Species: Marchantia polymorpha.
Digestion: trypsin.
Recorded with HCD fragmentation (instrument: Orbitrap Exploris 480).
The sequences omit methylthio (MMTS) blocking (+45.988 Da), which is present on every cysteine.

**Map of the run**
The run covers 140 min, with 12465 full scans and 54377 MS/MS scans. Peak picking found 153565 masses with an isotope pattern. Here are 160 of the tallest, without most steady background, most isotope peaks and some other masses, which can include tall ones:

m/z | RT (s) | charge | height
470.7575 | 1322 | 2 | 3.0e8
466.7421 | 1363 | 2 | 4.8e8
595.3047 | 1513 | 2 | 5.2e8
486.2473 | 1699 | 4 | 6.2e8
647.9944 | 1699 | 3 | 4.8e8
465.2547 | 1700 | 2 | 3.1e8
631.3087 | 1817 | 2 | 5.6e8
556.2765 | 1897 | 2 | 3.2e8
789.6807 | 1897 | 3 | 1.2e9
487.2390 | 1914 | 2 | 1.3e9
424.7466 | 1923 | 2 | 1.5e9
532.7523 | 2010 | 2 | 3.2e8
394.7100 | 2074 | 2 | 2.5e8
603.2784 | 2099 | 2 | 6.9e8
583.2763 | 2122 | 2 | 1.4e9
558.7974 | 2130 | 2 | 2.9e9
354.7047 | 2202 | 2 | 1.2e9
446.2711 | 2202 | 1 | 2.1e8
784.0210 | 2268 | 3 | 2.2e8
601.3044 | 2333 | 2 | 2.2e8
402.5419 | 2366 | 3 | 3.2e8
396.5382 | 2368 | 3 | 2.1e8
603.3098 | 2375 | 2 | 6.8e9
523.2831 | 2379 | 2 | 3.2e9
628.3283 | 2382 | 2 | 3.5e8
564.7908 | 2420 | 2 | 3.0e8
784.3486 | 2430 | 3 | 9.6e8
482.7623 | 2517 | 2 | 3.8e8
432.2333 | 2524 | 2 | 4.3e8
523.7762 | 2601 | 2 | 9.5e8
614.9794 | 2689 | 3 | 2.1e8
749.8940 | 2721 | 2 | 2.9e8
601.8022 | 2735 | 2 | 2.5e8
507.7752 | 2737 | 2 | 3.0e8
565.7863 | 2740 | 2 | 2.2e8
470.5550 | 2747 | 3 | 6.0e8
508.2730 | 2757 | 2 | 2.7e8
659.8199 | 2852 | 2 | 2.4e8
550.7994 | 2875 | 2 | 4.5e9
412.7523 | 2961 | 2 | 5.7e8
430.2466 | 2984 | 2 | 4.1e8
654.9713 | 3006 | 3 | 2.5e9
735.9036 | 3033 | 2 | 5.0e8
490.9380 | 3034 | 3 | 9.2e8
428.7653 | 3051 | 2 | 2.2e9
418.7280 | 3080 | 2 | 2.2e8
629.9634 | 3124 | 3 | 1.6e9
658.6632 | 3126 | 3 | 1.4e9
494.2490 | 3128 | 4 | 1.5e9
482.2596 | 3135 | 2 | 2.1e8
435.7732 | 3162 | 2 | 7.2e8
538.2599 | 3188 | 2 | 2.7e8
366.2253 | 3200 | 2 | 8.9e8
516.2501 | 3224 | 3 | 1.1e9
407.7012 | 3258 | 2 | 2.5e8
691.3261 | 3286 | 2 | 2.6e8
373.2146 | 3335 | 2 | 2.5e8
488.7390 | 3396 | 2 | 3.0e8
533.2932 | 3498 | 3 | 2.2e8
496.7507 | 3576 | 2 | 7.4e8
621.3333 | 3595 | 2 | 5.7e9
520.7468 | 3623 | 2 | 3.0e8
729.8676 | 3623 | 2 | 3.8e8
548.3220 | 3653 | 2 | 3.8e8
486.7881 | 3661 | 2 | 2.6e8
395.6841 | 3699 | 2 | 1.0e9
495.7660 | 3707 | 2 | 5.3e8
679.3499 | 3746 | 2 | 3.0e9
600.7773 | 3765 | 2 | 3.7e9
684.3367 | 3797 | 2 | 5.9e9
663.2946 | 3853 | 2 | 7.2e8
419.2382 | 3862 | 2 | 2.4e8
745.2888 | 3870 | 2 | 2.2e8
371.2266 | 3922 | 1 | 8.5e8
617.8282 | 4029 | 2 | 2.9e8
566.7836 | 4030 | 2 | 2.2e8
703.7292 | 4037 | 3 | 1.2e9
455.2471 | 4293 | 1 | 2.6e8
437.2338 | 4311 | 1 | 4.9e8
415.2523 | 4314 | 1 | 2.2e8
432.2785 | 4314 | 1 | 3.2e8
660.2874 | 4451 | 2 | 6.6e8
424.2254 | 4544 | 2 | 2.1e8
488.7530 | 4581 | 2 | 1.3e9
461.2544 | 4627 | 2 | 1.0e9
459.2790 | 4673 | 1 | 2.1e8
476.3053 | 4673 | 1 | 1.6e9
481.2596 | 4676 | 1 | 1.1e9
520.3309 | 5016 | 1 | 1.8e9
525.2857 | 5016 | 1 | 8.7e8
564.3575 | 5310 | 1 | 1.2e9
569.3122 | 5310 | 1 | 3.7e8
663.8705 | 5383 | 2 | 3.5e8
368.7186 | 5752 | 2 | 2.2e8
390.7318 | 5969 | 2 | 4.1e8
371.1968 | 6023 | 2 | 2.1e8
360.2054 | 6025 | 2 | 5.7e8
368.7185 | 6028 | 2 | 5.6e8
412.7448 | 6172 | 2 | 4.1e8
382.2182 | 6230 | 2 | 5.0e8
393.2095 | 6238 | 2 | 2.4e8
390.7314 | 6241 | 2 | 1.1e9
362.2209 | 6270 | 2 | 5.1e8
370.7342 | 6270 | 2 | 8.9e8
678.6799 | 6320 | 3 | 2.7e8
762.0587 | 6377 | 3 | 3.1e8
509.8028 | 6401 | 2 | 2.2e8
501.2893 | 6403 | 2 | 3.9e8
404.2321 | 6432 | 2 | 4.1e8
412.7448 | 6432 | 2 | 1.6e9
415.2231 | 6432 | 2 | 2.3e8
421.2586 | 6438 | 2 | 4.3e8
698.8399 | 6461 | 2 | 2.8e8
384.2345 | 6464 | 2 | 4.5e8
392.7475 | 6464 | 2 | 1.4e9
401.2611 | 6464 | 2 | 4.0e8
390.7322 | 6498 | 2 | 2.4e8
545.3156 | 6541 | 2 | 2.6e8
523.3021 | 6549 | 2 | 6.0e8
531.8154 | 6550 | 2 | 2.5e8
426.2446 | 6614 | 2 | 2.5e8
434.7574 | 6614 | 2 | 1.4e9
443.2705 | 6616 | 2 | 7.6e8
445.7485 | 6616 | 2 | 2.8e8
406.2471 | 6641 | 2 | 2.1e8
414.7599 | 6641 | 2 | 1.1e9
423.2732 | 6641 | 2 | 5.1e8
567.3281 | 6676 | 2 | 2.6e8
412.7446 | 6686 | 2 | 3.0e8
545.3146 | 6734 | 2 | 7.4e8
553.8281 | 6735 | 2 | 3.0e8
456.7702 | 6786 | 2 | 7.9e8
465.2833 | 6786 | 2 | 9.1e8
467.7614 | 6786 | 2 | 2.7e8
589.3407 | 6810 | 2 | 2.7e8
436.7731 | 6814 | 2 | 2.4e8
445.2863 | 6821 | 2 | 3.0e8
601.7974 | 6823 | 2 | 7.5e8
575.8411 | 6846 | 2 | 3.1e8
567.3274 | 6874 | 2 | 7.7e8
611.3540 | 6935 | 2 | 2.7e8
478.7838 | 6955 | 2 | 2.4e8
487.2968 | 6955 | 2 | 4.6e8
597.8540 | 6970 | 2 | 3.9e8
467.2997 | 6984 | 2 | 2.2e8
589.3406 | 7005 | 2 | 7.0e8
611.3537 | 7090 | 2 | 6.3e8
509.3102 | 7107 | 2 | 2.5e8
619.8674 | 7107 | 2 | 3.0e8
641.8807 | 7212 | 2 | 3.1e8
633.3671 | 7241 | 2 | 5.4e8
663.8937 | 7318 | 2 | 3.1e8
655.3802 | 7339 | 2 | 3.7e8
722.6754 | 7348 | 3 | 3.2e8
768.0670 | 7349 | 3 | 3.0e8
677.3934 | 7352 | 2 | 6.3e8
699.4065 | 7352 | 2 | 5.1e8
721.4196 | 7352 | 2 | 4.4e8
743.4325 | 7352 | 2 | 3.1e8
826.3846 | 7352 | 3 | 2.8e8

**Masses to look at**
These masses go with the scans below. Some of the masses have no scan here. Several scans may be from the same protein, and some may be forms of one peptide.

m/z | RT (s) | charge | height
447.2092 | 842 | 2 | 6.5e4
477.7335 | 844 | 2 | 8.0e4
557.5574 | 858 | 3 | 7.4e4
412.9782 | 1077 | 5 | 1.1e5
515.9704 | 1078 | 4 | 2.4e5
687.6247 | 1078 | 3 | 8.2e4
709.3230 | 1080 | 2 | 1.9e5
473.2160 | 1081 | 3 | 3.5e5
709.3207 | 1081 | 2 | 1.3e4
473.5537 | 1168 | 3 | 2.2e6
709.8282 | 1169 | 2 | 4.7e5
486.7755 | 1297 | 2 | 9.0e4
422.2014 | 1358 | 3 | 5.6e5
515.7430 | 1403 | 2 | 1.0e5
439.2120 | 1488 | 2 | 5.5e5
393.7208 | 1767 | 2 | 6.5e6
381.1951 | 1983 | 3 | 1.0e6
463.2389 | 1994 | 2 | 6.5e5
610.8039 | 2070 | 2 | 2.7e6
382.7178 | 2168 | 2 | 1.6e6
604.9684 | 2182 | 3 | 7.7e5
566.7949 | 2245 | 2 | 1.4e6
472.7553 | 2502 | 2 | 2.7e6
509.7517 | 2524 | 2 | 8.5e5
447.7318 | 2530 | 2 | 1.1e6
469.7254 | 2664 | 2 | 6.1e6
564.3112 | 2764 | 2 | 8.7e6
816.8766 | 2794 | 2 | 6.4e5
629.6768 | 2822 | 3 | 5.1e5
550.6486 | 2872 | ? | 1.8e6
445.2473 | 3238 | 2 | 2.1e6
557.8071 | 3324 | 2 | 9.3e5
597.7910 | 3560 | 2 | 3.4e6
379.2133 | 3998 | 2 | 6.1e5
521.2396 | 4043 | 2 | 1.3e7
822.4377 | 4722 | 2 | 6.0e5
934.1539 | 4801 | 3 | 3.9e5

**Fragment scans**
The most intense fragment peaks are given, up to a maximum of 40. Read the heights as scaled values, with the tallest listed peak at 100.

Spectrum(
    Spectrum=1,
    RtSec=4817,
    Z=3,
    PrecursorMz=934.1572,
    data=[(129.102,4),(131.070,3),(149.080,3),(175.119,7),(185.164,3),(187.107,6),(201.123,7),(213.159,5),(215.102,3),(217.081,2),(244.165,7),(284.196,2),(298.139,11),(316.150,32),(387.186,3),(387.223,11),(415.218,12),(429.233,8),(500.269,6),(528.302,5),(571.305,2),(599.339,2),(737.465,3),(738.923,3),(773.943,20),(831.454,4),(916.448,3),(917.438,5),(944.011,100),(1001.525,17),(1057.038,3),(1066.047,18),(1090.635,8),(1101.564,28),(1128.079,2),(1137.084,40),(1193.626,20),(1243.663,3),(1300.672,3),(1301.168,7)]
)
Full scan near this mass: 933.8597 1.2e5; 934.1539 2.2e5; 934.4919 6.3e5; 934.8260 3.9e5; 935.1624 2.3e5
Best match: VTDVLAAEDPQDATQRPANAPGPVVIR (confident)
Annotated peaks:
mz,ion
175.119,y1
737.465,y7
1090.635,y11
773.943,y15(2+)
831.454,y16(2+)
944.011,y18(2+)
1001.525,y19(2+)
1066.047,y20(2+)
1101.564,y21(2+)
1137.084,y22(2+)
1193.626,y23(2+)
1300.672,y25(2+)
201.123,b2
316.150,b3
415.218,b4
528.302,b5
599.339,b6
1057.038,y20-H2O(2+)
1128.079,y22-H2O(2+)
298.139,b3-H2O
387.223,a4
185.164,int. VL-CO
187.107,int. DV-CO
213.159,int. VL
215.102,int. DV
217.081,int. TD
284.196,int. VLA
429.233,int. TDVL
1301.168,y25(2+) isotope

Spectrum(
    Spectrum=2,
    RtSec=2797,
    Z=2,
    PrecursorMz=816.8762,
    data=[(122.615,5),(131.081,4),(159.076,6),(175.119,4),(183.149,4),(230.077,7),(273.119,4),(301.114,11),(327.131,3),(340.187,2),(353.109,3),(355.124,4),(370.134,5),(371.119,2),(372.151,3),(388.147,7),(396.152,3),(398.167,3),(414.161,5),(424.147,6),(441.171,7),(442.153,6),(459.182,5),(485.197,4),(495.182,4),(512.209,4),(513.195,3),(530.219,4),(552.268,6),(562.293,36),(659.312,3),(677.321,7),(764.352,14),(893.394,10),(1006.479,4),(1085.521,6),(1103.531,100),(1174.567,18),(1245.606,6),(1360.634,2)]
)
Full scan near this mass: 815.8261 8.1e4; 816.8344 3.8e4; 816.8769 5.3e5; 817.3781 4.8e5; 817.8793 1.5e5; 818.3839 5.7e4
Best match: SANDAAPLESN[Deamidated]GGVSSR (confident)
Annotated peaks:
mz,ion
175.119,y1
562.293,y6
677.321,y7
764.352,y8
893.394,y9
1006.479,y10
1103.531,y11
552.268,y11(2+)
1174.567,y12
1245.606,y13
1360.634,y14
159.076,b2
273.119,b3
388.147,b4
459.182,b5
530.219,b6
659.312,y7-H2O
1085.521,y11-H2O
370.134,b4-H2O
371.119,b4-NH3
441.171,b5-H2O
442.153,b5-NH3
512.209,b6-H2O
513.195,b6-NH3
131.081,a2
230.077,int. ND
301.114,int. AND
340.187,int. PLE
372.151,int. ANDA

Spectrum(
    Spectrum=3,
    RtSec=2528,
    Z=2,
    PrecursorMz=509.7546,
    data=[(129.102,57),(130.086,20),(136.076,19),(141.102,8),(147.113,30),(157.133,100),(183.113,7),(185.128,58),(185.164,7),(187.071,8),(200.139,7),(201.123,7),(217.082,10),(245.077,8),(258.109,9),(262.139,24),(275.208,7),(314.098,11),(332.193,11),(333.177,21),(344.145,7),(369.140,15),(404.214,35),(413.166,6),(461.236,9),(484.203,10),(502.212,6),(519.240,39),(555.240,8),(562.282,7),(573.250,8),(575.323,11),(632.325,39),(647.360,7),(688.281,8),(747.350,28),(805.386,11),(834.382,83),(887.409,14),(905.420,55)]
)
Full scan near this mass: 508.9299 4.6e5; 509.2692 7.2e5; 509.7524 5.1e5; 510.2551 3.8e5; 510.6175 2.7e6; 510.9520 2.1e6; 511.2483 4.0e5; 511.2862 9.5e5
Best match: no peptide assigned

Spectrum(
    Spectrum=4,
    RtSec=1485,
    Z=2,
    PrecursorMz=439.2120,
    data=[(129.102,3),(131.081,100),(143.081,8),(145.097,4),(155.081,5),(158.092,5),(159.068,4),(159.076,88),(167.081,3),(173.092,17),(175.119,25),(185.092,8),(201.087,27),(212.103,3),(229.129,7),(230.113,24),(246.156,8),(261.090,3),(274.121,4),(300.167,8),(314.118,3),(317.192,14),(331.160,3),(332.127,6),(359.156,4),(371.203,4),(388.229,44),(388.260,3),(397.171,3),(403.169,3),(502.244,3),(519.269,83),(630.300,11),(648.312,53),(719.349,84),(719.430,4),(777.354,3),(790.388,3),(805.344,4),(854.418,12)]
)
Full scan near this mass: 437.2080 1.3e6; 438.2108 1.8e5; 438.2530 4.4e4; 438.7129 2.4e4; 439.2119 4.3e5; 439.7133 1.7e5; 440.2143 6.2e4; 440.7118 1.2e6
Best match: SAAEMAAAR (confident)
Annotated peaks:
mz,ion
175.119,y1
246.156,y2
317.192,y3
388.229,y4
519.269,y5
648.312,y6
719.349,y7
790.388,y8
159.076,b2
230.113,b3
359.156,b4
158.092,y1-NH3
229.129,y2-NH3
300.167,y3-NH3
371.203,y4-NH3
502.244,y5-NH3
630.300,y6-H2O
212.103,b3-H2O
131.081,a2
331.160,a4
143.081,int. AA
173.092,int. AE-CO
201.087,int. AE
261.090,int. EM
274.121,int. MAA
314.118,int. AEM-H2O
332.127,int. AEM

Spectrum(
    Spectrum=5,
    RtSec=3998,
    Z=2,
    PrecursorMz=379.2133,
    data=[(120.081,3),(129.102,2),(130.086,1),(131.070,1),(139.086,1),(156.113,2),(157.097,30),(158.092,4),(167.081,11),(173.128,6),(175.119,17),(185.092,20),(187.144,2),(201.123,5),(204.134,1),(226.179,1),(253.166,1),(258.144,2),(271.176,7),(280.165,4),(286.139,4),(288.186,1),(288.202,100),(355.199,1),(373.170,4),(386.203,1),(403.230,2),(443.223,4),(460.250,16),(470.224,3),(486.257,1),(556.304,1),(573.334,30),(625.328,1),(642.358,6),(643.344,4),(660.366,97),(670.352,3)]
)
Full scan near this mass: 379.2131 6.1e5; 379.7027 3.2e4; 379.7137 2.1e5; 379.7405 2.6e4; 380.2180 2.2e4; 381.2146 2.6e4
Best match: PSLGDLR (confident)
Annotated peaks:
mz,ion
175.119,y1
288.202,y2
403.230,y3
460.250,y4
573.334,y5
660.366,y6
185.092,b2
355.199,b4
470.224,b5
158.092,y1-NH3
271.176,y2-NH3
386.203,y3-NH3
443.223,y4-NH3
556.304,y5-NH3
642.358,y6-H2O
643.344,y6-NH3
167.081,b2-H2O
280.165,b3-H2O
157.097,a2
173.128,int. SL-CO
201.123,int. SL
258.144,int. SLG
286.139,int. LGD
373.170,int. SLGD

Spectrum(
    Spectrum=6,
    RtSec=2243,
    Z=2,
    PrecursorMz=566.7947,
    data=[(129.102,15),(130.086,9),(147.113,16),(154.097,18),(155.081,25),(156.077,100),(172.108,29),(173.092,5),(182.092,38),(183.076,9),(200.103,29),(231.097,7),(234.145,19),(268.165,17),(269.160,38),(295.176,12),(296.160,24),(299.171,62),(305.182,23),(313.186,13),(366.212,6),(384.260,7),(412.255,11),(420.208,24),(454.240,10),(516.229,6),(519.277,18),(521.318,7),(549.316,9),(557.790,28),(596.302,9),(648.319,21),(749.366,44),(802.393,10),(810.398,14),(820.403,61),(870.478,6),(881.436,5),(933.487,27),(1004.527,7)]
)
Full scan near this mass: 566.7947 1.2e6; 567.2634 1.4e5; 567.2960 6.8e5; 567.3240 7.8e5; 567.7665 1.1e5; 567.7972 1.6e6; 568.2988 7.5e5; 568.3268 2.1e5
Best match: QAIATEVDASK (confident)
Annotated peaks:
mz,ion
147.113,y1
234.145,y2
305.182,y3
420.208,y4
519.277,y5
648.319,y6
749.366,y7
820.403,y8
933.487,y9
1004.527,y10
200.103,b2
313.186,b3
129.102,y1-H2O
130.086,y1-NH3
802.393,y8-H2O
182.092,b2-H2O
183.076,b2-NH3
295.176,b3-H2O
296.160,b3-NH3
366.212,b4-H2O
596.302,b6-H2O
810.398,b8-H2O
881.436,b9-H2O
172.108,a2
557.790,precursor-H2O(2+)
155.081,int. AT-H2O
173.092,int. AT
231.097,int. TE

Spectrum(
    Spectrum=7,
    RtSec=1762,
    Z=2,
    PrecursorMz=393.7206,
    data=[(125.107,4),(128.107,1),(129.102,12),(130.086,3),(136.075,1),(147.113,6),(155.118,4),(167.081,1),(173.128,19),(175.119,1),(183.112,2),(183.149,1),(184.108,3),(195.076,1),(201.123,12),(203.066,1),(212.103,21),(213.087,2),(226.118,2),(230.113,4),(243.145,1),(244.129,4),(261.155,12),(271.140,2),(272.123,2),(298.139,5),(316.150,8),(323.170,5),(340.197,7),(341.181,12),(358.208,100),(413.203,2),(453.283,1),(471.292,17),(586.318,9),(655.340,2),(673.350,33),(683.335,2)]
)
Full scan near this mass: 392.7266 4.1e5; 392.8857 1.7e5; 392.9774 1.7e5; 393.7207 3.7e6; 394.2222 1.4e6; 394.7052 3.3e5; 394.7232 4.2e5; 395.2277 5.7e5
Best match: LSDIPNK (confident)
Annotated peaks:
mz,ion
147.113,y1
261.155,y2
358.208,y3
471.292,y4
586.318,y5
673.350,y6
201.123,b2
316.150,b3
129.102,y1-H2O
130.086,y1-NH3
243.145,y2-H2O
244.129,y2-NH3
340.197,y3-H2O
341.181,y3-NH3
453.283,y4-H2O
655.340,y6-H2O
183.112,b2-H2O
298.139,b3-H2O
173.128,a2
184.108,int. PN-CO
203.066,int. SD
212.103,int. PN
413.203,int. SDIP

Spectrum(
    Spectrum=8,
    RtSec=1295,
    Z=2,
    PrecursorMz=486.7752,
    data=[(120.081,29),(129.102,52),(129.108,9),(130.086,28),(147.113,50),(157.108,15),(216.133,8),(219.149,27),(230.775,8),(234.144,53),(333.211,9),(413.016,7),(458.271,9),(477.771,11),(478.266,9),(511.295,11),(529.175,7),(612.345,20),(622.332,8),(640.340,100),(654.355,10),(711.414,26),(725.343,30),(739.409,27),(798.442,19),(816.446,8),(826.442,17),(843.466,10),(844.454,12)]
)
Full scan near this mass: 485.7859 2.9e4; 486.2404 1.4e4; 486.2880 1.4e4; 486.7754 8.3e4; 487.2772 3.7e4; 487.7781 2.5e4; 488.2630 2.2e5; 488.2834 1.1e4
Best match: RPGSLEVSK (confident)
Annotated peaks:
mz,ion
147.113,y1
234.144,y2
333.211,y3
816.446,y8
511.295,b5
640.340,b6
739.409,b7
826.442,b8
129.102,y1-H2O
130.086,y1-NH3
216.133,y2-H2O
798.442,y8-H2O
622.332,b6-H2O
612.345,a6
711.414,a7
477.771,precursor-H2O(2+)
478.266,precursor-NH3(2+)

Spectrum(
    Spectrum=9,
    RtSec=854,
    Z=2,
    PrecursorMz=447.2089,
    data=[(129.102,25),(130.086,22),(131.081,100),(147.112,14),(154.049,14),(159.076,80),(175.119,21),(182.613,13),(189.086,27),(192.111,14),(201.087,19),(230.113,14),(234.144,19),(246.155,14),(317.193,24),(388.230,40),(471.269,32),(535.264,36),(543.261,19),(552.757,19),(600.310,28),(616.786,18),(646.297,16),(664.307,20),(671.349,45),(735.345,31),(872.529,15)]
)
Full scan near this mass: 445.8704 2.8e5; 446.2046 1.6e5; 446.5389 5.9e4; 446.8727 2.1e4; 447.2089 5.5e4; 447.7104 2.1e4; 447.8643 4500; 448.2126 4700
Against scan 4, this peptide measures about 15.99 Da heavier. The peaks in common include scan 4's b2, b3, y1, y2, y3 and y4. Moved by the same mass: scan 4's y5 to 535.264, y6 to 664.307, y7 to 735.345.
Best match: SAAEM[Oxidation]AAAR (confident)
Annotated peaks:
mz,ion
175.119,y1
246.155,y2
317.193,y3
388.230,y4
535.264,y5
664.307,y6
735.345,y7
159.076,b2
230.113,b3
471.269,y5-CH4SO
600.310,y6-CH4SO
646.297,y6-H2O
671.349,y7-CH4SO
131.081,a2
201.087,int. AE

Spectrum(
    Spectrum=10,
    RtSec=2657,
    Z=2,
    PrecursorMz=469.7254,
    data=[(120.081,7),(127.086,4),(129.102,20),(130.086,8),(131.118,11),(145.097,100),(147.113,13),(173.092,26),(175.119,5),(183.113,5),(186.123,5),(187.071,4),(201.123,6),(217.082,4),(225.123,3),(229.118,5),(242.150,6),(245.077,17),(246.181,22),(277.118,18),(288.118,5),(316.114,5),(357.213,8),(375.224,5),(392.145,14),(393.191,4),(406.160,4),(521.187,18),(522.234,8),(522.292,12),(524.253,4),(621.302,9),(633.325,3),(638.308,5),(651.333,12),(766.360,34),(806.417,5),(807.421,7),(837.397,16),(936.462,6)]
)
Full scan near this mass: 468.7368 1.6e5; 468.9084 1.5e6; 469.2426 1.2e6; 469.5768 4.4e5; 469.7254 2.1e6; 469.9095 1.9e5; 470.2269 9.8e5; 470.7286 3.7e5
Best match: TADEFEVK (confident)
Annotated peaks:
mz,ion
147.113,y1
246.181,y2
375.224,y3
522.292,y4
651.333,y5
766.360,y6
837.397,y7
173.092,b2
288.118,b3
129.102,y1-H2O
130.086,y1-NH3
357.213,y3-H2O
633.325,y5-H2O
145.097,a2
187.071,int. AD
201.123,int. EV-CO
217.082,int. DE-CO
229.118,int. EV
245.077,int. DE
277.118,int. EF
316.114,int. ADE
392.145,int. DEF
406.160,int. EFE
521.187,int. DEFE
120.081,Imm-F
Probably co-isolated: LQVEEGKVESMR (3+, m/z 468.91): y1 175.119, b2 242.150, y3 393.191, y4 522.234, y5 621.302, y7 806.417

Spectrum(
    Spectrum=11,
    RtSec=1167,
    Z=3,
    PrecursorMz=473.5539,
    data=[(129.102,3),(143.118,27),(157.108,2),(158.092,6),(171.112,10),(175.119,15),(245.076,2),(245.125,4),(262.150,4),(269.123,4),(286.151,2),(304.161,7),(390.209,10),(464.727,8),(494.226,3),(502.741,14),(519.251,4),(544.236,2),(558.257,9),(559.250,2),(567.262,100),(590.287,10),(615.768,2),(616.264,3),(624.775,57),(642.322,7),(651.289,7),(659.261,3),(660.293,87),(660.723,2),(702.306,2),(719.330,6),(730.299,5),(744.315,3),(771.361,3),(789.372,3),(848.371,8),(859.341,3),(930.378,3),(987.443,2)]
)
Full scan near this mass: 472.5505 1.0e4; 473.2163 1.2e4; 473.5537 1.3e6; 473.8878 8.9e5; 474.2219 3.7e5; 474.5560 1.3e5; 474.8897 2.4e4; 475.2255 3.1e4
Best match: VADEREEAEQSR (confident)
Annotated peaks:
mz,ion
175.119,y1
262.150,y2
390.209,y3
519.251,y4
590.287,y5
719.330,y6
848.371,y7
502.741,y8(2+)
567.262,y9(2+)
624.775,y10(2+)
660.293,y11(2+)
171.112,b2
157.108,y1-H2O
158.092,y1-NH3
245.125,y2-NH3
702.306,y6-NH3
987.443,y8-NH3
494.226,y8-NH3(2+)
558.257,y9-H2O(2+)
615.768,y10-H2O(2+)
616.264,y10-NH3(2+)
651.289,y11-H2O(2+)
143.118,a2
245.076,int. DE
286.151,int. ER
544.236,int. EREE

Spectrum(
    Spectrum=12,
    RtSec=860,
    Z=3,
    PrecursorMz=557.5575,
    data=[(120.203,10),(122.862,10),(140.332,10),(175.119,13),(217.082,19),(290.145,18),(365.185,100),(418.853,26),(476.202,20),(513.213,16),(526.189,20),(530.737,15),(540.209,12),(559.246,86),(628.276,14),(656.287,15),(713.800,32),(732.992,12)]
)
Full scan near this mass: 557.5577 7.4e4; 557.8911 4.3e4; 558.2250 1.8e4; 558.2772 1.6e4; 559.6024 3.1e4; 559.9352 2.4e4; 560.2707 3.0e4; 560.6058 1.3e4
Best match: DEDGHGSEDGRPEDR (confident)
Annotated peaks:
mz,ion
175.119,y1
290.145,y2
365.185,y6(2+)
530.737,y9(2+)
559.246,y10(2+)
656.287,y12(2+)
713.800,y13(2+)
476.202,y13(3+)
217.082,a2

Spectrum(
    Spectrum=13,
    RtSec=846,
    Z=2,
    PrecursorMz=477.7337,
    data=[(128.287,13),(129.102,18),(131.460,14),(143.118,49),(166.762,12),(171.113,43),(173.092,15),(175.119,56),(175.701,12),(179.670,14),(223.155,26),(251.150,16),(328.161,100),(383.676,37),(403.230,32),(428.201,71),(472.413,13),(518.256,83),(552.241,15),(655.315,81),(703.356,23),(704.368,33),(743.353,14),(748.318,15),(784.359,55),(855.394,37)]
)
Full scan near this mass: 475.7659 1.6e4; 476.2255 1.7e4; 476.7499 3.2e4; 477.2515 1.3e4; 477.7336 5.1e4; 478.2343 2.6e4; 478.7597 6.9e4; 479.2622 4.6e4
Best match: VAEHDVER (confident)
Annotated peaks:
mz,ion
175.119,y1
403.230,y3
518.256,y4
655.315,y5
328.161,y5(2+)
784.359,y6
855.394,y7
428.201,y7(2+)
171.113,b2
552.241,b5
383.676,y6-H2O(2+)
143.118,a2

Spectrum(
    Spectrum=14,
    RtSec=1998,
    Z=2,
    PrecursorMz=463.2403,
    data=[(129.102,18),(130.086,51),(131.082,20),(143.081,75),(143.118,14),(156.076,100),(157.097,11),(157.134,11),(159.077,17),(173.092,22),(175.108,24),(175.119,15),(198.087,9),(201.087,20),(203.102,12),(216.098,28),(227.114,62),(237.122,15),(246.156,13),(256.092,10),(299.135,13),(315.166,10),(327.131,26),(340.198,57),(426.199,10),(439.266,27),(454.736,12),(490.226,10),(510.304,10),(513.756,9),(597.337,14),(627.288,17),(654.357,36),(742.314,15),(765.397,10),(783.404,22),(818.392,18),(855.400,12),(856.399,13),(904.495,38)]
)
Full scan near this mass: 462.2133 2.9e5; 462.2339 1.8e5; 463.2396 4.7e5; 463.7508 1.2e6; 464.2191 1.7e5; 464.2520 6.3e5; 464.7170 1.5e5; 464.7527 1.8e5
Best match: AAEGSAVLAH (confident)
Annotated peaks:
mz,ion
156.076,y1
227.114,y2
340.198,y3
439.266,y4
510.304,y5
597.337,y6
654.357,y7
783.404,y8
143.081,b2
131.082,int. SA-CO
159.077,int. SA
173.092,int. AE-CO
198.087,int. GSA-H2O
201.087,int. AE
216.098,int. GSA
315.166,int. GSAV

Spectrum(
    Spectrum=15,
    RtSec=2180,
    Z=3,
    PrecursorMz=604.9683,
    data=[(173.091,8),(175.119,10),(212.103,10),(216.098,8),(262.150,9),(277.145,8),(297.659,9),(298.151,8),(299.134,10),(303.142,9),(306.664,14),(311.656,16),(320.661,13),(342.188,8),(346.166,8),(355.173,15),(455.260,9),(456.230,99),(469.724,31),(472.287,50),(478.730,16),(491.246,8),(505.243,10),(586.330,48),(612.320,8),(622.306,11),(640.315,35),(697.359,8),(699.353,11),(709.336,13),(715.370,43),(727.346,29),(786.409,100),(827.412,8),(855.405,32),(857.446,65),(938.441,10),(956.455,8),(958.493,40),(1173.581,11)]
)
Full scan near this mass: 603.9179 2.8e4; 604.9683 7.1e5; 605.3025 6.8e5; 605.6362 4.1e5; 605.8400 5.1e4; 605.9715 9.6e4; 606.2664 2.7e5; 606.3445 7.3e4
Best match: RGQNPSSQTAAENPLSR (confident)
Annotated peaks:
mz,ion
175.119,y1
262.150,y2
472.287,y4
586.330,y5
715.370,y6
786.409,y7
857.446,y8
958.493,y9
1173.581,y11
342.188,b3
456.230,b4
277.145,b5(2+)
640.315,b6
320.661,b6(2+)
727.346,b7
855.405,b8
956.455,b9
478.730,b9(2+)
455.260,y4-NH3
697.359,y6-H2O
622.306,b6-H2O
311.656,b6-H2O(2+)
709.336,b7-H2O
355.173,b7-H2O(2+)
938.441,b9-H2O
469.724,b9-H2O(2+)
505.243,b10-H2O(2+)
612.320,a6
699.353,a7
827.412,a8
173.091,int. TA
212.103,int. NP
216.098,int. SQ
299.134,int. NPS

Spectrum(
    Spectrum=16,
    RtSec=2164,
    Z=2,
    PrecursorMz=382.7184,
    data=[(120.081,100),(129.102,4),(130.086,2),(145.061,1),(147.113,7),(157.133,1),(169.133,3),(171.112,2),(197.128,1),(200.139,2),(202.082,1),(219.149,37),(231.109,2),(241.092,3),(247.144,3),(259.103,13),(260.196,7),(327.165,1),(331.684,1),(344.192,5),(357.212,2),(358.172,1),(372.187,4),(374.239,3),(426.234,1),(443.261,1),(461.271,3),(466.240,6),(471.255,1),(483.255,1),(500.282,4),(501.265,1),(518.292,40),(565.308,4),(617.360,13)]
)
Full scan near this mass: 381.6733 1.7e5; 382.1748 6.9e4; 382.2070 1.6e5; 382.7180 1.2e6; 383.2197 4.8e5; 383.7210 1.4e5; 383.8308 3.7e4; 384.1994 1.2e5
Best match: FVGSNLK (confident)
Annotated peaks:
mz,ion
147.113,y1
260.196,y2
374.239,y3
461.271,y4
518.292,y5
617.360,y6
247.144,b2
129.102,y1-H2O
130.086,y1-NH3
357.212,y3-NH3
443.261,y4-H2O
500.282,y5-H2O
501.265,y5-NH3
219.149,a2
145.061,int. GS
202.082,int. SN
241.092,int. GSN-H2O
259.103,int. GSN
358.172,int. VGSN
372.187,int. GSNL
120.081,Imm-F

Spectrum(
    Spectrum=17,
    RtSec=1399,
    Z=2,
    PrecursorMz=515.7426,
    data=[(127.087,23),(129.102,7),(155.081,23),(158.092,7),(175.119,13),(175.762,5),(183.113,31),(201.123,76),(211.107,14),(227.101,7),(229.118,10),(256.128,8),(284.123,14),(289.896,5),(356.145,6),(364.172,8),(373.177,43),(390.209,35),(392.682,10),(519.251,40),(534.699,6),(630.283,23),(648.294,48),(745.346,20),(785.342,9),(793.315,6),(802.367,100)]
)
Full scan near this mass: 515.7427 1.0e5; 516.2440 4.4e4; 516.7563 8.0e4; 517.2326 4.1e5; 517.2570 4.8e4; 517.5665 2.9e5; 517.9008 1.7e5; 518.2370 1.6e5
Best match: EVGPEESGAR (confident)
Annotated peaks:
mz,ion
175.119,y1
390.209,y4
519.251,y5
648.294,y6
745.346,y7
373.177,y7(2+)
802.367,y8
229.118,b2
158.092,y1-NH3
630.283,y6-H2O
364.172,y7-H2O(2+)
392.682,y8-H2O(2+)
211.107,b2-H2O
201.123,a2
127.087,int. GP-CO
155.081,int. GP
227.101,int. PE
284.123,int. GPE
356.145,int. PEE

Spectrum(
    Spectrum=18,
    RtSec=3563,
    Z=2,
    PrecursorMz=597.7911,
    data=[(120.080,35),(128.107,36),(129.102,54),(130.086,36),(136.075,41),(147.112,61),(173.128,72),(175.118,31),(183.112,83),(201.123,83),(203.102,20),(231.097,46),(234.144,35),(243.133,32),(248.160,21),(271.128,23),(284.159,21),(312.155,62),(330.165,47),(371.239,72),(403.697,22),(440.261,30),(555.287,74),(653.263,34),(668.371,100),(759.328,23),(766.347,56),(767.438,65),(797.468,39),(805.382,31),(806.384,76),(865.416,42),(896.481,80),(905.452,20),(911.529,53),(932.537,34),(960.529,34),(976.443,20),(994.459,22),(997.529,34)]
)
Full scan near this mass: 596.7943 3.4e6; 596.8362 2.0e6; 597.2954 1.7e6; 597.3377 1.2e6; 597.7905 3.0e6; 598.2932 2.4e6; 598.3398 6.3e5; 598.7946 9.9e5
Best match: VTEVLDS[Phospho]PVR (confident)
Annotated peaks:
mz,ion
175.118,y1
371.239,y3
653.263,y5
766.347,y6
865.416,y7
994.459,y8
201.123,b2
330.165,b3
440.261,y4-H3PO4
555.287,y5-H3PO4
668.371,y6-H3PO4
767.438,y7-H3PO4
896.481,y8-H3PO4
976.443,y8-H2O
997.529,y9-H3PO4
183.112,b2-H2O
312.155,b3-H2O
173.128,a2
203.102,int. TE-CO
231.097,int. TE

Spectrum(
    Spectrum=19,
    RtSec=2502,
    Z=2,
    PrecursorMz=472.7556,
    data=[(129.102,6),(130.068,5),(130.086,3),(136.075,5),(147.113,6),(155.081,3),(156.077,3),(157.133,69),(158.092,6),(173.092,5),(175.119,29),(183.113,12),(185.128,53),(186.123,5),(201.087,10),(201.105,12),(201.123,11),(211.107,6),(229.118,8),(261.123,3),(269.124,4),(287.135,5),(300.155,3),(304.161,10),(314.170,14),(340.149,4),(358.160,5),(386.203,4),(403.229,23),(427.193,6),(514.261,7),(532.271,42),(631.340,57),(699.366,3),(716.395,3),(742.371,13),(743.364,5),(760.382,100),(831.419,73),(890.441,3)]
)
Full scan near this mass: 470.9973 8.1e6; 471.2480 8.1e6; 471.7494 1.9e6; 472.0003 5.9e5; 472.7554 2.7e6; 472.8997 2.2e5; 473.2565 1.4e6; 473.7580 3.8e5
Best match: LAEVEVER (confident)
Annotated peaks:
mz,ion
175.119,y1
304.161,y2
403.229,y3
532.271,y4
631.340,y5
760.382,y6
831.419,y7
185.128,b2
314.170,b3
158.092,y1-NH3
287.135,y2-NH3
386.203,y3-NH3
514.261,y4-H2O
742.371,y6-H2O
157.133,a2
173.092,int. AE-CO
201.087,int. AE
201.123,int. EV-CO
211.107,int. EV-H2O
229.118,int. EV
300.155,int. AEV
340.149,int. EVE-H2O
358.160,int. EVE

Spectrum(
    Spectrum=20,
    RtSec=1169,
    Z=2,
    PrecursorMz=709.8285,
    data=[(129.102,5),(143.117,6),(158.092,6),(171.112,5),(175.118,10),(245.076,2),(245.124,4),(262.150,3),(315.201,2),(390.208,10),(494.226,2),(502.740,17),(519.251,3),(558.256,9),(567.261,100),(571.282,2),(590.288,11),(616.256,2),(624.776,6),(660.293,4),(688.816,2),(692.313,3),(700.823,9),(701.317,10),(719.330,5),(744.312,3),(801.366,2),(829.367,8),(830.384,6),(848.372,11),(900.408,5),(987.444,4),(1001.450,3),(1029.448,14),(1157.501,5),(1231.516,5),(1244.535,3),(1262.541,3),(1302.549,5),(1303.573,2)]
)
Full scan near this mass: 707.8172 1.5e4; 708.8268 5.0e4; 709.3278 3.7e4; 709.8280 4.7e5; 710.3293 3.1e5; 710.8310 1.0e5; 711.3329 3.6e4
Same neutral mass as scan 11, at another charge and at about the same time. Recurring here: that scan's y4, y5, y6, y7, y8(2+), y9(2+), y10(2+) and y11(2+).
Best match: VADEREEAEQSR (confident)
Annotated peaks:
mz,ion
175.118,y1
262.150,y2
390.208,y3
519.251,y4
590.288,y5
719.330,y6
848.372,y7
502.740,y8(2+)
567.261,y9(2+)
624.776,y10(2+)
660.293,y11(2+)
171.112,b2
571.282,b5
829.367,b7
900.408,b8
1029.448,b9
1157.501,b10
1244.535,b11
158.092,y1-NH3
245.124,y2-NH3
987.444,y8-NH3
494.226,y8-NH3(2+)
558.256,y9-H2O(2+)
1231.516,y10-NH3
616.256,y10-NH3(2+)
1302.549,y11-NH3
143.117,a2
1001.450,a9
700.823,precursor-H2O(2+)
701.317,precursor-NH3(2+)
245.076,int. DE

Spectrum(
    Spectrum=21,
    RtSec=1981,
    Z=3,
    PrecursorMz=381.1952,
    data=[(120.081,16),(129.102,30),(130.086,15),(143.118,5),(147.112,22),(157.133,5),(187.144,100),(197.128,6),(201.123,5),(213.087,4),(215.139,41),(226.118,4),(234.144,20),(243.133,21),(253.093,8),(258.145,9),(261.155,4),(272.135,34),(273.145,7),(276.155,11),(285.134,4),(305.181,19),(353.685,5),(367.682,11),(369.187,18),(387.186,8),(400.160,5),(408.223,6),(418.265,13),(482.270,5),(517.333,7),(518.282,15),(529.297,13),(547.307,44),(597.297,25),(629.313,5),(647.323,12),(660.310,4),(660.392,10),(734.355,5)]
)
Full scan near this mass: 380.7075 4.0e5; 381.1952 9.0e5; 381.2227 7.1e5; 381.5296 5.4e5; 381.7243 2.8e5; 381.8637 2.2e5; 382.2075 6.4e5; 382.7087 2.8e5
Best match: RDPLDHFNK (confident)
Annotated peaks:
mz,ion
147.112,y1
261.155,y2
408.223,y3
273.145,y4(2+)
660.310,y5
272.135,b2
369.187,b3
482.270,b4
597.297,b5
734.355,b6
367.682,b6(2+)
129.102,y1-H2O
130.086,y1-NH3
400.160,int. DHF
120.081,Imm-F

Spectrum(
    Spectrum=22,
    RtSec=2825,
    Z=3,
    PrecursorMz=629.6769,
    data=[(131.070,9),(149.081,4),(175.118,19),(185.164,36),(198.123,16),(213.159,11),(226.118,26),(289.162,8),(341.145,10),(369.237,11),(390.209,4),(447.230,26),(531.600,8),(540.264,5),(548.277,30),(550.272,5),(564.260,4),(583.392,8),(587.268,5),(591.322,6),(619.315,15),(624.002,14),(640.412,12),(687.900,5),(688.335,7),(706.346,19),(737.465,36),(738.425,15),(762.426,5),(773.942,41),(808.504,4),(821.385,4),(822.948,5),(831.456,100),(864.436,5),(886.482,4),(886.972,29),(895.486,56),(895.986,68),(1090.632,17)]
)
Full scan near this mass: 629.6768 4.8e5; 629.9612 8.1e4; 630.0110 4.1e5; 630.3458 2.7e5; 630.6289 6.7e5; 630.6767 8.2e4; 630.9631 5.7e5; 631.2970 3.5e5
Compared with scan 1, this peptide measures about 913.44 Da lighter. Shared peaks include scan 1's y1, y7, y11, y15(2+) and y16(2+).
Best match: PQDATQRPANAPGPVVIR (confident)
Annotated peaks:
mz,ion
175.118,y1
583.392,y5
640.412,y6
737.465,y7
369.237,y7(2+)
808.504,y8
1090.632,y11
687.900,y13(2+)
738.425,y14(2+)
773.942,y15(2+)
831.456,y16(2+)
895.486,y17(2+)
226.118,b2
341.145,b3
540.264,b10(2+)
822.948,y16-NH3(2+)
886.482,y17-H2O(2+)
886.972,y17-NH3(2+)
198.123,a2
624.002,precursor-NH3(3+)
185.164,int. VI-CO
213.159,int. VI
895.986,y17(2+) isotope

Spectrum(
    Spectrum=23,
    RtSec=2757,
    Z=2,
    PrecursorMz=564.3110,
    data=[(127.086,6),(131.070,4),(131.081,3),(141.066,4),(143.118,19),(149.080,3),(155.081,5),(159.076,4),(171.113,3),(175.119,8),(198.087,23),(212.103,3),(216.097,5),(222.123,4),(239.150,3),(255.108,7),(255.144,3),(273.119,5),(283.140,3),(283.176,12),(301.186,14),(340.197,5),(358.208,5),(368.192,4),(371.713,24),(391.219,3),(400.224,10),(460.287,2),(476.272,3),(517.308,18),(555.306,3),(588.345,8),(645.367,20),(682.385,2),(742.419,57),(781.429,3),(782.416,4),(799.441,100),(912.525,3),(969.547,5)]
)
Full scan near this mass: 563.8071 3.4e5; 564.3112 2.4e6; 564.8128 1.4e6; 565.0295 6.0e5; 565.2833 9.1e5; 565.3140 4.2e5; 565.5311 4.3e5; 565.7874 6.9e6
Best match: GTGIGPGAGSVVR (confident)
Annotated peaks:
mz,ion
175.119,y1
460.287,y4
517.308,y5
588.345,y6
645.367,y7
742.419,y8
371.713,y8(2+)
799.441,y9
400.224,y9(2+)
912.525,y10
969.547,y11
159.076,b2
216.097,b3
781.429,y9-H2O
782.416,y9-NH3
391.219,y9-H2O(2+)
476.272,y11-H2O(2+)
141.066,b2-H2O
198.087,b3-H2O
368.192,b5-H2O
131.081,a2
555.306,precursor-H2O(2+)
127.086,int. GP-CO
143.118,int. GI-CO
155.081,int. GP
171.113,int. GI
212.103,int. GPG
273.119,int. GAGS
283.140,int. GPGA

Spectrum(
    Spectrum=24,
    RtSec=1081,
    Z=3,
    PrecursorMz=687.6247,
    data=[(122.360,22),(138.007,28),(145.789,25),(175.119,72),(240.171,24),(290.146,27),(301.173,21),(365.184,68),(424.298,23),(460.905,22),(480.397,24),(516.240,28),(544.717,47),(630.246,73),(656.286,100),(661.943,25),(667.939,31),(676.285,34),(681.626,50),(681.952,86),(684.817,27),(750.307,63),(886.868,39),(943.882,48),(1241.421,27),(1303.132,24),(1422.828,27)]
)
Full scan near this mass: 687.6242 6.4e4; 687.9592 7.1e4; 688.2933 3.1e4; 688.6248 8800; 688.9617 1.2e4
Relative to scan 12, this peptide measures about 390.20 Da heavier. The peaks in common include scan 12's y1, y2, y6(2+) and y12(2+).
Best match: AYRDEDGHGSEDGRPEDR (fairly confident)
Annotated peaks:
mz,ion
175.119,y1
290.146,y2
516.240,y4
365.184,y6(2+)
656.286,y12(2+)
750.307,b6
544.717,b10(2+)
943.882,b17(2+)
681.626,precursor-H2O(3+)
681.952,precursor-NH3(3+)

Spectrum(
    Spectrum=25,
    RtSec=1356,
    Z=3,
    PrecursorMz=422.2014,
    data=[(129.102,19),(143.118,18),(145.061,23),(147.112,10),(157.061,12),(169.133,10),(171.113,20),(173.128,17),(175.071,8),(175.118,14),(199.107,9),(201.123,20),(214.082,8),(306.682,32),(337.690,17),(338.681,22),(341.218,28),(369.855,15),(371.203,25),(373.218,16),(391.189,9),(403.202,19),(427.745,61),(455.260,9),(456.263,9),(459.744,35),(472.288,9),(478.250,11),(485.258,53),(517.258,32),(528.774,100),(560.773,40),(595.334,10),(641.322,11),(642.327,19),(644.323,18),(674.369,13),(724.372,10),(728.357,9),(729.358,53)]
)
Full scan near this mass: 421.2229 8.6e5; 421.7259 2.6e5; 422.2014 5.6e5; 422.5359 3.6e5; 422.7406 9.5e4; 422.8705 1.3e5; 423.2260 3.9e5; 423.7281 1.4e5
Best match: GSSDLEM[Oxidation]RPTR (confident)
Annotated peaks:
mz,ion
175.118,y1
373.218,y3
338.681,y5(2+)
403.202,y6(2+)
459.744,y7(2+)
517.258,y8(2+)
560.773,y9(2+)
145.061,b2
306.682,y5-CH4SO(2+)
371.203,y6-CH4SO(2+)
427.745,y7-CH4SO(2+)
485.258,y8-CH4SO(2+)
528.774,y9-CH4SO(2+)
214.082,b3-H2O
Probably co-isolated: LSADNPPK (2+, m/z 421.22): y1 147.112, b2 201.123, y3 341.218, y4 455.260, y6 641.322, y7 728.357

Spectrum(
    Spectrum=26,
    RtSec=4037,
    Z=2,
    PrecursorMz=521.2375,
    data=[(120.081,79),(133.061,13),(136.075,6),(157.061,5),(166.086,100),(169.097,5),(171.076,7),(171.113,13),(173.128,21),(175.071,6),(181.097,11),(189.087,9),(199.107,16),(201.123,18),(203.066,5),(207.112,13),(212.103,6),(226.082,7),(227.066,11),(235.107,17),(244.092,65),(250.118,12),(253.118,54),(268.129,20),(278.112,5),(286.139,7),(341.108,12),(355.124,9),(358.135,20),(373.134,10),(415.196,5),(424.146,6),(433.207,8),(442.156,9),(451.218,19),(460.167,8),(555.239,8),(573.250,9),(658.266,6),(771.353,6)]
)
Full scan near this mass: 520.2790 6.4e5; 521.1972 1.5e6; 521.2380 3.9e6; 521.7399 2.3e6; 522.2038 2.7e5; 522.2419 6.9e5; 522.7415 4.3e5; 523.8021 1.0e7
Best match: unassigned

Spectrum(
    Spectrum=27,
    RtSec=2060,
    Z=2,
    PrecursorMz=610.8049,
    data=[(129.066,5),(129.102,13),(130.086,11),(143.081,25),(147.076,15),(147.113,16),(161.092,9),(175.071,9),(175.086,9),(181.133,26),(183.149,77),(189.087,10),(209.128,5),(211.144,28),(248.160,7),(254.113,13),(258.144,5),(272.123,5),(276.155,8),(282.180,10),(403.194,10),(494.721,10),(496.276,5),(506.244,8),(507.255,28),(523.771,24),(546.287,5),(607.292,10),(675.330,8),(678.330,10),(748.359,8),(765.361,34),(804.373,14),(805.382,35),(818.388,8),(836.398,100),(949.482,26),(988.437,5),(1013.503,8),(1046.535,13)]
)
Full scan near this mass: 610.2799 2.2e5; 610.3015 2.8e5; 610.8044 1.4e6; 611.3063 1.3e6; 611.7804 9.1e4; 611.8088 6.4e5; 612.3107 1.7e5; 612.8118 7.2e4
Best match: SSPIASATTEEK (confident)
Annotated peaks:
mz,ion
147.113,y1
276.155,y2
506.244,y4
607.292,y5
678.330,y6
765.361,y7
836.398,y8
949.482,y9
1046.535,y10
523.771,y10(2+)
175.071,b2
272.123,b3
129.102,y1-H2O
130.086,y1-NH3
258.144,y2-H2O
818.388,y8-H2O
254.113,b3-H2O
147.076,a2
183.149,int. PI-CO
211.144,int. PI
282.180,int. PIA

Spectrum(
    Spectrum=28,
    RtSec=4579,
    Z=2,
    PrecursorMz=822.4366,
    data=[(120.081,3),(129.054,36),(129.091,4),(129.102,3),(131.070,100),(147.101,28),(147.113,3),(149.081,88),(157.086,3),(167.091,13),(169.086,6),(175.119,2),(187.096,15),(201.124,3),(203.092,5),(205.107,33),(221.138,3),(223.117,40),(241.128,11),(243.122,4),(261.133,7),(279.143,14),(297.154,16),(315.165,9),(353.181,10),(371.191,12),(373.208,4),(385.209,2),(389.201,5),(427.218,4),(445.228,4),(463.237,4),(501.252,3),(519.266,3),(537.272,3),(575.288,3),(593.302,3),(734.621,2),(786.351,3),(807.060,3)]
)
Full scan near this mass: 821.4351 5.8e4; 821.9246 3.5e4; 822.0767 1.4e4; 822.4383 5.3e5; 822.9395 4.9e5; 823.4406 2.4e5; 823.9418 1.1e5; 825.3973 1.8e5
Best match: not identified

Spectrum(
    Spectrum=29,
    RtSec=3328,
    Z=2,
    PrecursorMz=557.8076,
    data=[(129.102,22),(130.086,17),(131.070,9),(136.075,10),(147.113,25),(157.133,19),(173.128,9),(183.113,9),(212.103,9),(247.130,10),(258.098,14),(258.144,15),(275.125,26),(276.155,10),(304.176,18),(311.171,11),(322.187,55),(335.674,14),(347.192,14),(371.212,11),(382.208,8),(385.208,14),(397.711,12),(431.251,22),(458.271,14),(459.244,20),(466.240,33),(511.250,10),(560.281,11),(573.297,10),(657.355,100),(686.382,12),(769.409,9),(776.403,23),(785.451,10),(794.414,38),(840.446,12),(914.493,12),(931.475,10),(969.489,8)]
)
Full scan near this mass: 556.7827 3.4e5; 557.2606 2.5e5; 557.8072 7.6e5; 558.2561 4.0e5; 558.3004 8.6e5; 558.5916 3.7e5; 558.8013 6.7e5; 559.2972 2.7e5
Relative to scan 18, this peptide measures about 79.97 Da lighter. Shifted by that mass: scan 18's y5 to 573.297, y6 to 686.382, y7 to 785.451, y8 to 914.493.
Best match: VTEVLDSPVR (confident)
Annotated peaks:
mz,ion
458.271,y4
573.297,y5
686.382,y6
785.451,y7
914.493,y8
183.113,b2-H2O
173.128,a2

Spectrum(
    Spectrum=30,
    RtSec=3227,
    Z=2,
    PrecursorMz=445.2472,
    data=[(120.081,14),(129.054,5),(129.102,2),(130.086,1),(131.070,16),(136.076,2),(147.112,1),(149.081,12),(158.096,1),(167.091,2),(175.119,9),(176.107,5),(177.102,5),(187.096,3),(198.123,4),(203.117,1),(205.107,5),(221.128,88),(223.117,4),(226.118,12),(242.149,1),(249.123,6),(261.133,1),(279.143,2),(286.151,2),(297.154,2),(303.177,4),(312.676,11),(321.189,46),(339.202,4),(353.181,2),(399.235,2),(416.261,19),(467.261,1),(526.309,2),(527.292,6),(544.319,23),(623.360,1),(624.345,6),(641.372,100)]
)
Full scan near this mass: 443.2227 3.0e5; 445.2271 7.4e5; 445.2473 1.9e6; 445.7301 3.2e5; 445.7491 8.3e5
Best match: TFPQLQR (confident)
Annotated peaks:
mz,ion
175.119,y1
303.177,y2
416.261,y3
544.319,y4
641.372,y5
321.189,y5(2+)
249.123,b2
286.151,y2-NH3
399.235,y3-NH3
526.309,y4-H2O
527.292,y4-NH3
624.345,y5-NH3
312.676,y5-NH3(2+)
221.128,a2
198.123,int. PQ-CO
226.118,int. PQ
242.149,int. QL
339.202,int. PQL
467.261,int. PQLQ
120.081,Imm-F

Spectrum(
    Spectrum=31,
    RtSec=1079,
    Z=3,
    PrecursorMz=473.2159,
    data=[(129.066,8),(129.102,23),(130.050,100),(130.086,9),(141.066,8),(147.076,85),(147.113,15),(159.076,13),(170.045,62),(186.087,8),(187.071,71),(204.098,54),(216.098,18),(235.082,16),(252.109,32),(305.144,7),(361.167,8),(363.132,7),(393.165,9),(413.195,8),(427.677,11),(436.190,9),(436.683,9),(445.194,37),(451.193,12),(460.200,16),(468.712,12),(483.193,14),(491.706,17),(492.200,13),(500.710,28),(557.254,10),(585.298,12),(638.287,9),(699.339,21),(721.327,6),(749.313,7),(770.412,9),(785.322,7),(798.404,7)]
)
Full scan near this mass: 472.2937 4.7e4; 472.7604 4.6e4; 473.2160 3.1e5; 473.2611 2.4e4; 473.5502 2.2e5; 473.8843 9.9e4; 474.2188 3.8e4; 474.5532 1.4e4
Best match: NHKEEM[Oxidation]SQLTGQ (confident)
Annotated peaks:
mz,ion
147.076,y1
204.098,y2
305.144,y3
252.109,b2
638.287,b5
785.322,b6
393.165,b6(2+)
436.683,b7(2+)
500.710,b8(2+)
557.254,b9(2+)
129.066,y1-H2O
130.050,y1-NH3
186.087,y2-H2O
187.071,y2-NH3
235.082,b2-NH3
721.327,b6-CH4SO
427.677,b7-H2O(2+)
491.706,b8-H2O(2+)
492.200,b8-NH3(2+)
141.066,int. TG-H2O
159.076,int. TG
216.098,int. SQ
363.132,int. M[Oxidation]SQ

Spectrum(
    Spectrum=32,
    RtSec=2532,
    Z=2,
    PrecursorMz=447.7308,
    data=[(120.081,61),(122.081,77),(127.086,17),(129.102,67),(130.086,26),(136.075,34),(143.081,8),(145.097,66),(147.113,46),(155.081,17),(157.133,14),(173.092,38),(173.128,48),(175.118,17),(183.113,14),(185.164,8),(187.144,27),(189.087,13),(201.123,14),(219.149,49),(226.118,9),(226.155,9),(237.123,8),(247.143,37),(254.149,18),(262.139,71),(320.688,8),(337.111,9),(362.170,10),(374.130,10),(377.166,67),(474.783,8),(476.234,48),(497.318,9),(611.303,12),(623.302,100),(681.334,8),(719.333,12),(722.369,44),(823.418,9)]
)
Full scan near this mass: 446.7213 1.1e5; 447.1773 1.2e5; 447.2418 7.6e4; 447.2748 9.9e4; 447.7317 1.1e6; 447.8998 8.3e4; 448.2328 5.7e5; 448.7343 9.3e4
Best match: ATVFVDDK (confident)
Annotated peaks:
mz,ion
147.113,y1
262.139,y2
377.166,y3
476.234,y4
623.302,y5
722.369,y6
823.418,y7
173.092,b2
129.102,y1-H2O
130.086,y1-NH3
155.081,b2-H2O
254.149,b3-H2O
145.097,a2
173.128,int. TV-CO
183.113,int. TV-H2O
201.123,int. TV
219.149,int. VF-CO
247.143,int. VF
362.170,int. FVD
120.081,Imm-F

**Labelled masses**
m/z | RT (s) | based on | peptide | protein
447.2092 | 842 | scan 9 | SAAEM[Oxidation]AAAR | RRM domain-containing protein (A0A176VFI4)
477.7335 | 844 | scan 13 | VAEHDVER | RRM domain-containing protein (A0A176VFI4)
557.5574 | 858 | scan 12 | DEDGHGSEDGRPEDR | RRM domain-containing protein (A0A176VFI4)
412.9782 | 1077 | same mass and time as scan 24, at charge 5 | AYRDEDGHGSEDGRPEDR | RRM domain-containing protein (A0A176VFI4)
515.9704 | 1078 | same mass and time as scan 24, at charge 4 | AYRDEDGHGSEDGRPEDR | RRM domain-containing protein (A0A176VFI4)
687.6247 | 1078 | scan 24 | AYRDEDGHGSEDGRPEDR | RRM domain-containing protein (A0A176VFI4)
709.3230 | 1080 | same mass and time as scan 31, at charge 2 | NHKEEM[Oxidation]SQLTGQ | KRT9 of Homo sapiens (or a close relative), a contaminant
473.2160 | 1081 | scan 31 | NHKEEM[Oxidation]SQLTGQ | KRT9 of Homo sapiens (or a close relative), a contaminant
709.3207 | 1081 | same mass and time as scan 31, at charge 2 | NHKEEM[Oxidation]SQLTGQ | KRT9 of Homo sapiens (or a close relative), a contaminant
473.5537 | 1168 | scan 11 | VADEREEAEQSR | RRM domain-containing protein (A0A176VFI4)
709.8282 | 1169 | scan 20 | VADEREEAEQSR | RRM domain-containing protein (A0A176VFI4)
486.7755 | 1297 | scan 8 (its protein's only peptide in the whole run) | RPGSLEVSK | Uncharacterized protein (A0AAF6AW03) (rests on one peptide)
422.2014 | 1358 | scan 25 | GSSDLEM[Oxidation]RPTR | RRM domain-containing protein (A0A176VFI4)
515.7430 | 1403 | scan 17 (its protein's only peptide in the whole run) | EVGPEESGAR | J domain-containing protein (A0A176VUU3) (rests on one peptide)
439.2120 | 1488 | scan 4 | SAAEMAAAR | RRM domain-containing protein (A0A176VFI4)
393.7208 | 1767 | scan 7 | LSDIPNK | COP1-interacting protein 7 (A0A176VPS5)
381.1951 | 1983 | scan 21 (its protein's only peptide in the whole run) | RDPLDHFNK | Uncharacterized protein (A0A176VGX7) (rests on one peptide)
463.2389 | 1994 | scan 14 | AAEGSAVLAH | glutamate--tRNA ligase (A0A176VFJ1)
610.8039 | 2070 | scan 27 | SSPIASATTEEK | COP1-interacting protein 7 (A0A176VPS5)
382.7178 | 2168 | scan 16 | FVGSNLK | PUA domain-containing protein (A0A176WJH3)
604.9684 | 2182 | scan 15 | RGQNPSSQTAAENPLSR | COP1-interacting protein 7 (A0A176VPS5)
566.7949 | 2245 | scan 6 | QAIATEVDASK | RRM domain-containing protein (A0A176VFI4)
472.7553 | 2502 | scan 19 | LAEVEVER | RRM domain-containing protein (A0A176VFI4)
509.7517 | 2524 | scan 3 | unlabelled | -
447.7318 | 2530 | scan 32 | ATVFVDDK | COP1-interacting protein 7 (A0A176VPS5)
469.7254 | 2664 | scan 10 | TADEFEVK | COP1-interacting protein 7 (A0A176VPS5)
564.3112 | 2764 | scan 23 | GTGIGPGAGSVVR | COP1-interacting protein 7 (A0A176VPS5)
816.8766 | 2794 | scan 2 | SANDAAPLESN[Deamidated]GGVSSR | COP1-interacting protein 7 (A0A176VPS5)
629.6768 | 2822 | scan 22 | PQDATQRPANAPGPVVIR | COP1-interacting protein 7 (A0A176VPS5)
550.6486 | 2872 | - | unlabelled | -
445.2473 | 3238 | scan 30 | TFPQLQR | COP1-interacting protein 7 (A0A176VPS5)
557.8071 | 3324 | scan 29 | VTEVLDSPVR | COP1-interacting protein 7 (A0A176VPS5)
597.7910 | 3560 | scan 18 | VTEVLDS[Phospho]PVR | COP1-interacting protein 7 (A0A176VPS5)
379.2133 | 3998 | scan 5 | PSLGDLR | COP1-interacting protein 7 (A0A176VPS5)
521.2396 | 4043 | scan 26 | unlabelled | -
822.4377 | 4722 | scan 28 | unlabelled | -
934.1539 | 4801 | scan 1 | VTDVLAAEDPQDATQRPANAPGPVVIR | COP1-interacting protein 7 (A0A176VPS5)

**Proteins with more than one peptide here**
- Scans 1, 2, 5, 7, 10, 15, 18, 22, 23, 27, 29, 30 and 32: 12 peptides of COP1-interacting protein 7 (AXG93_3544s1010, A0A176VPS5). These scans cover residues 1335-1351, 1354-1360, 1395-1411, 1416-1423, 1491-1503, 1556-1594, 1652-1669, 1766-1772 and 1855-1861 of its 1965 residues.
- Scans 4, 6, 9, 11, 12, 13, 19, 20, 24 and 25: 8 peptides of RRM domain-containing protein (AXG93_4129s1020, A0A176VFI4). These scans cover residues 428-436, 672-682, 850-860, 881-888, 894-905, 922-939 and 988-995 of its 1150 residues.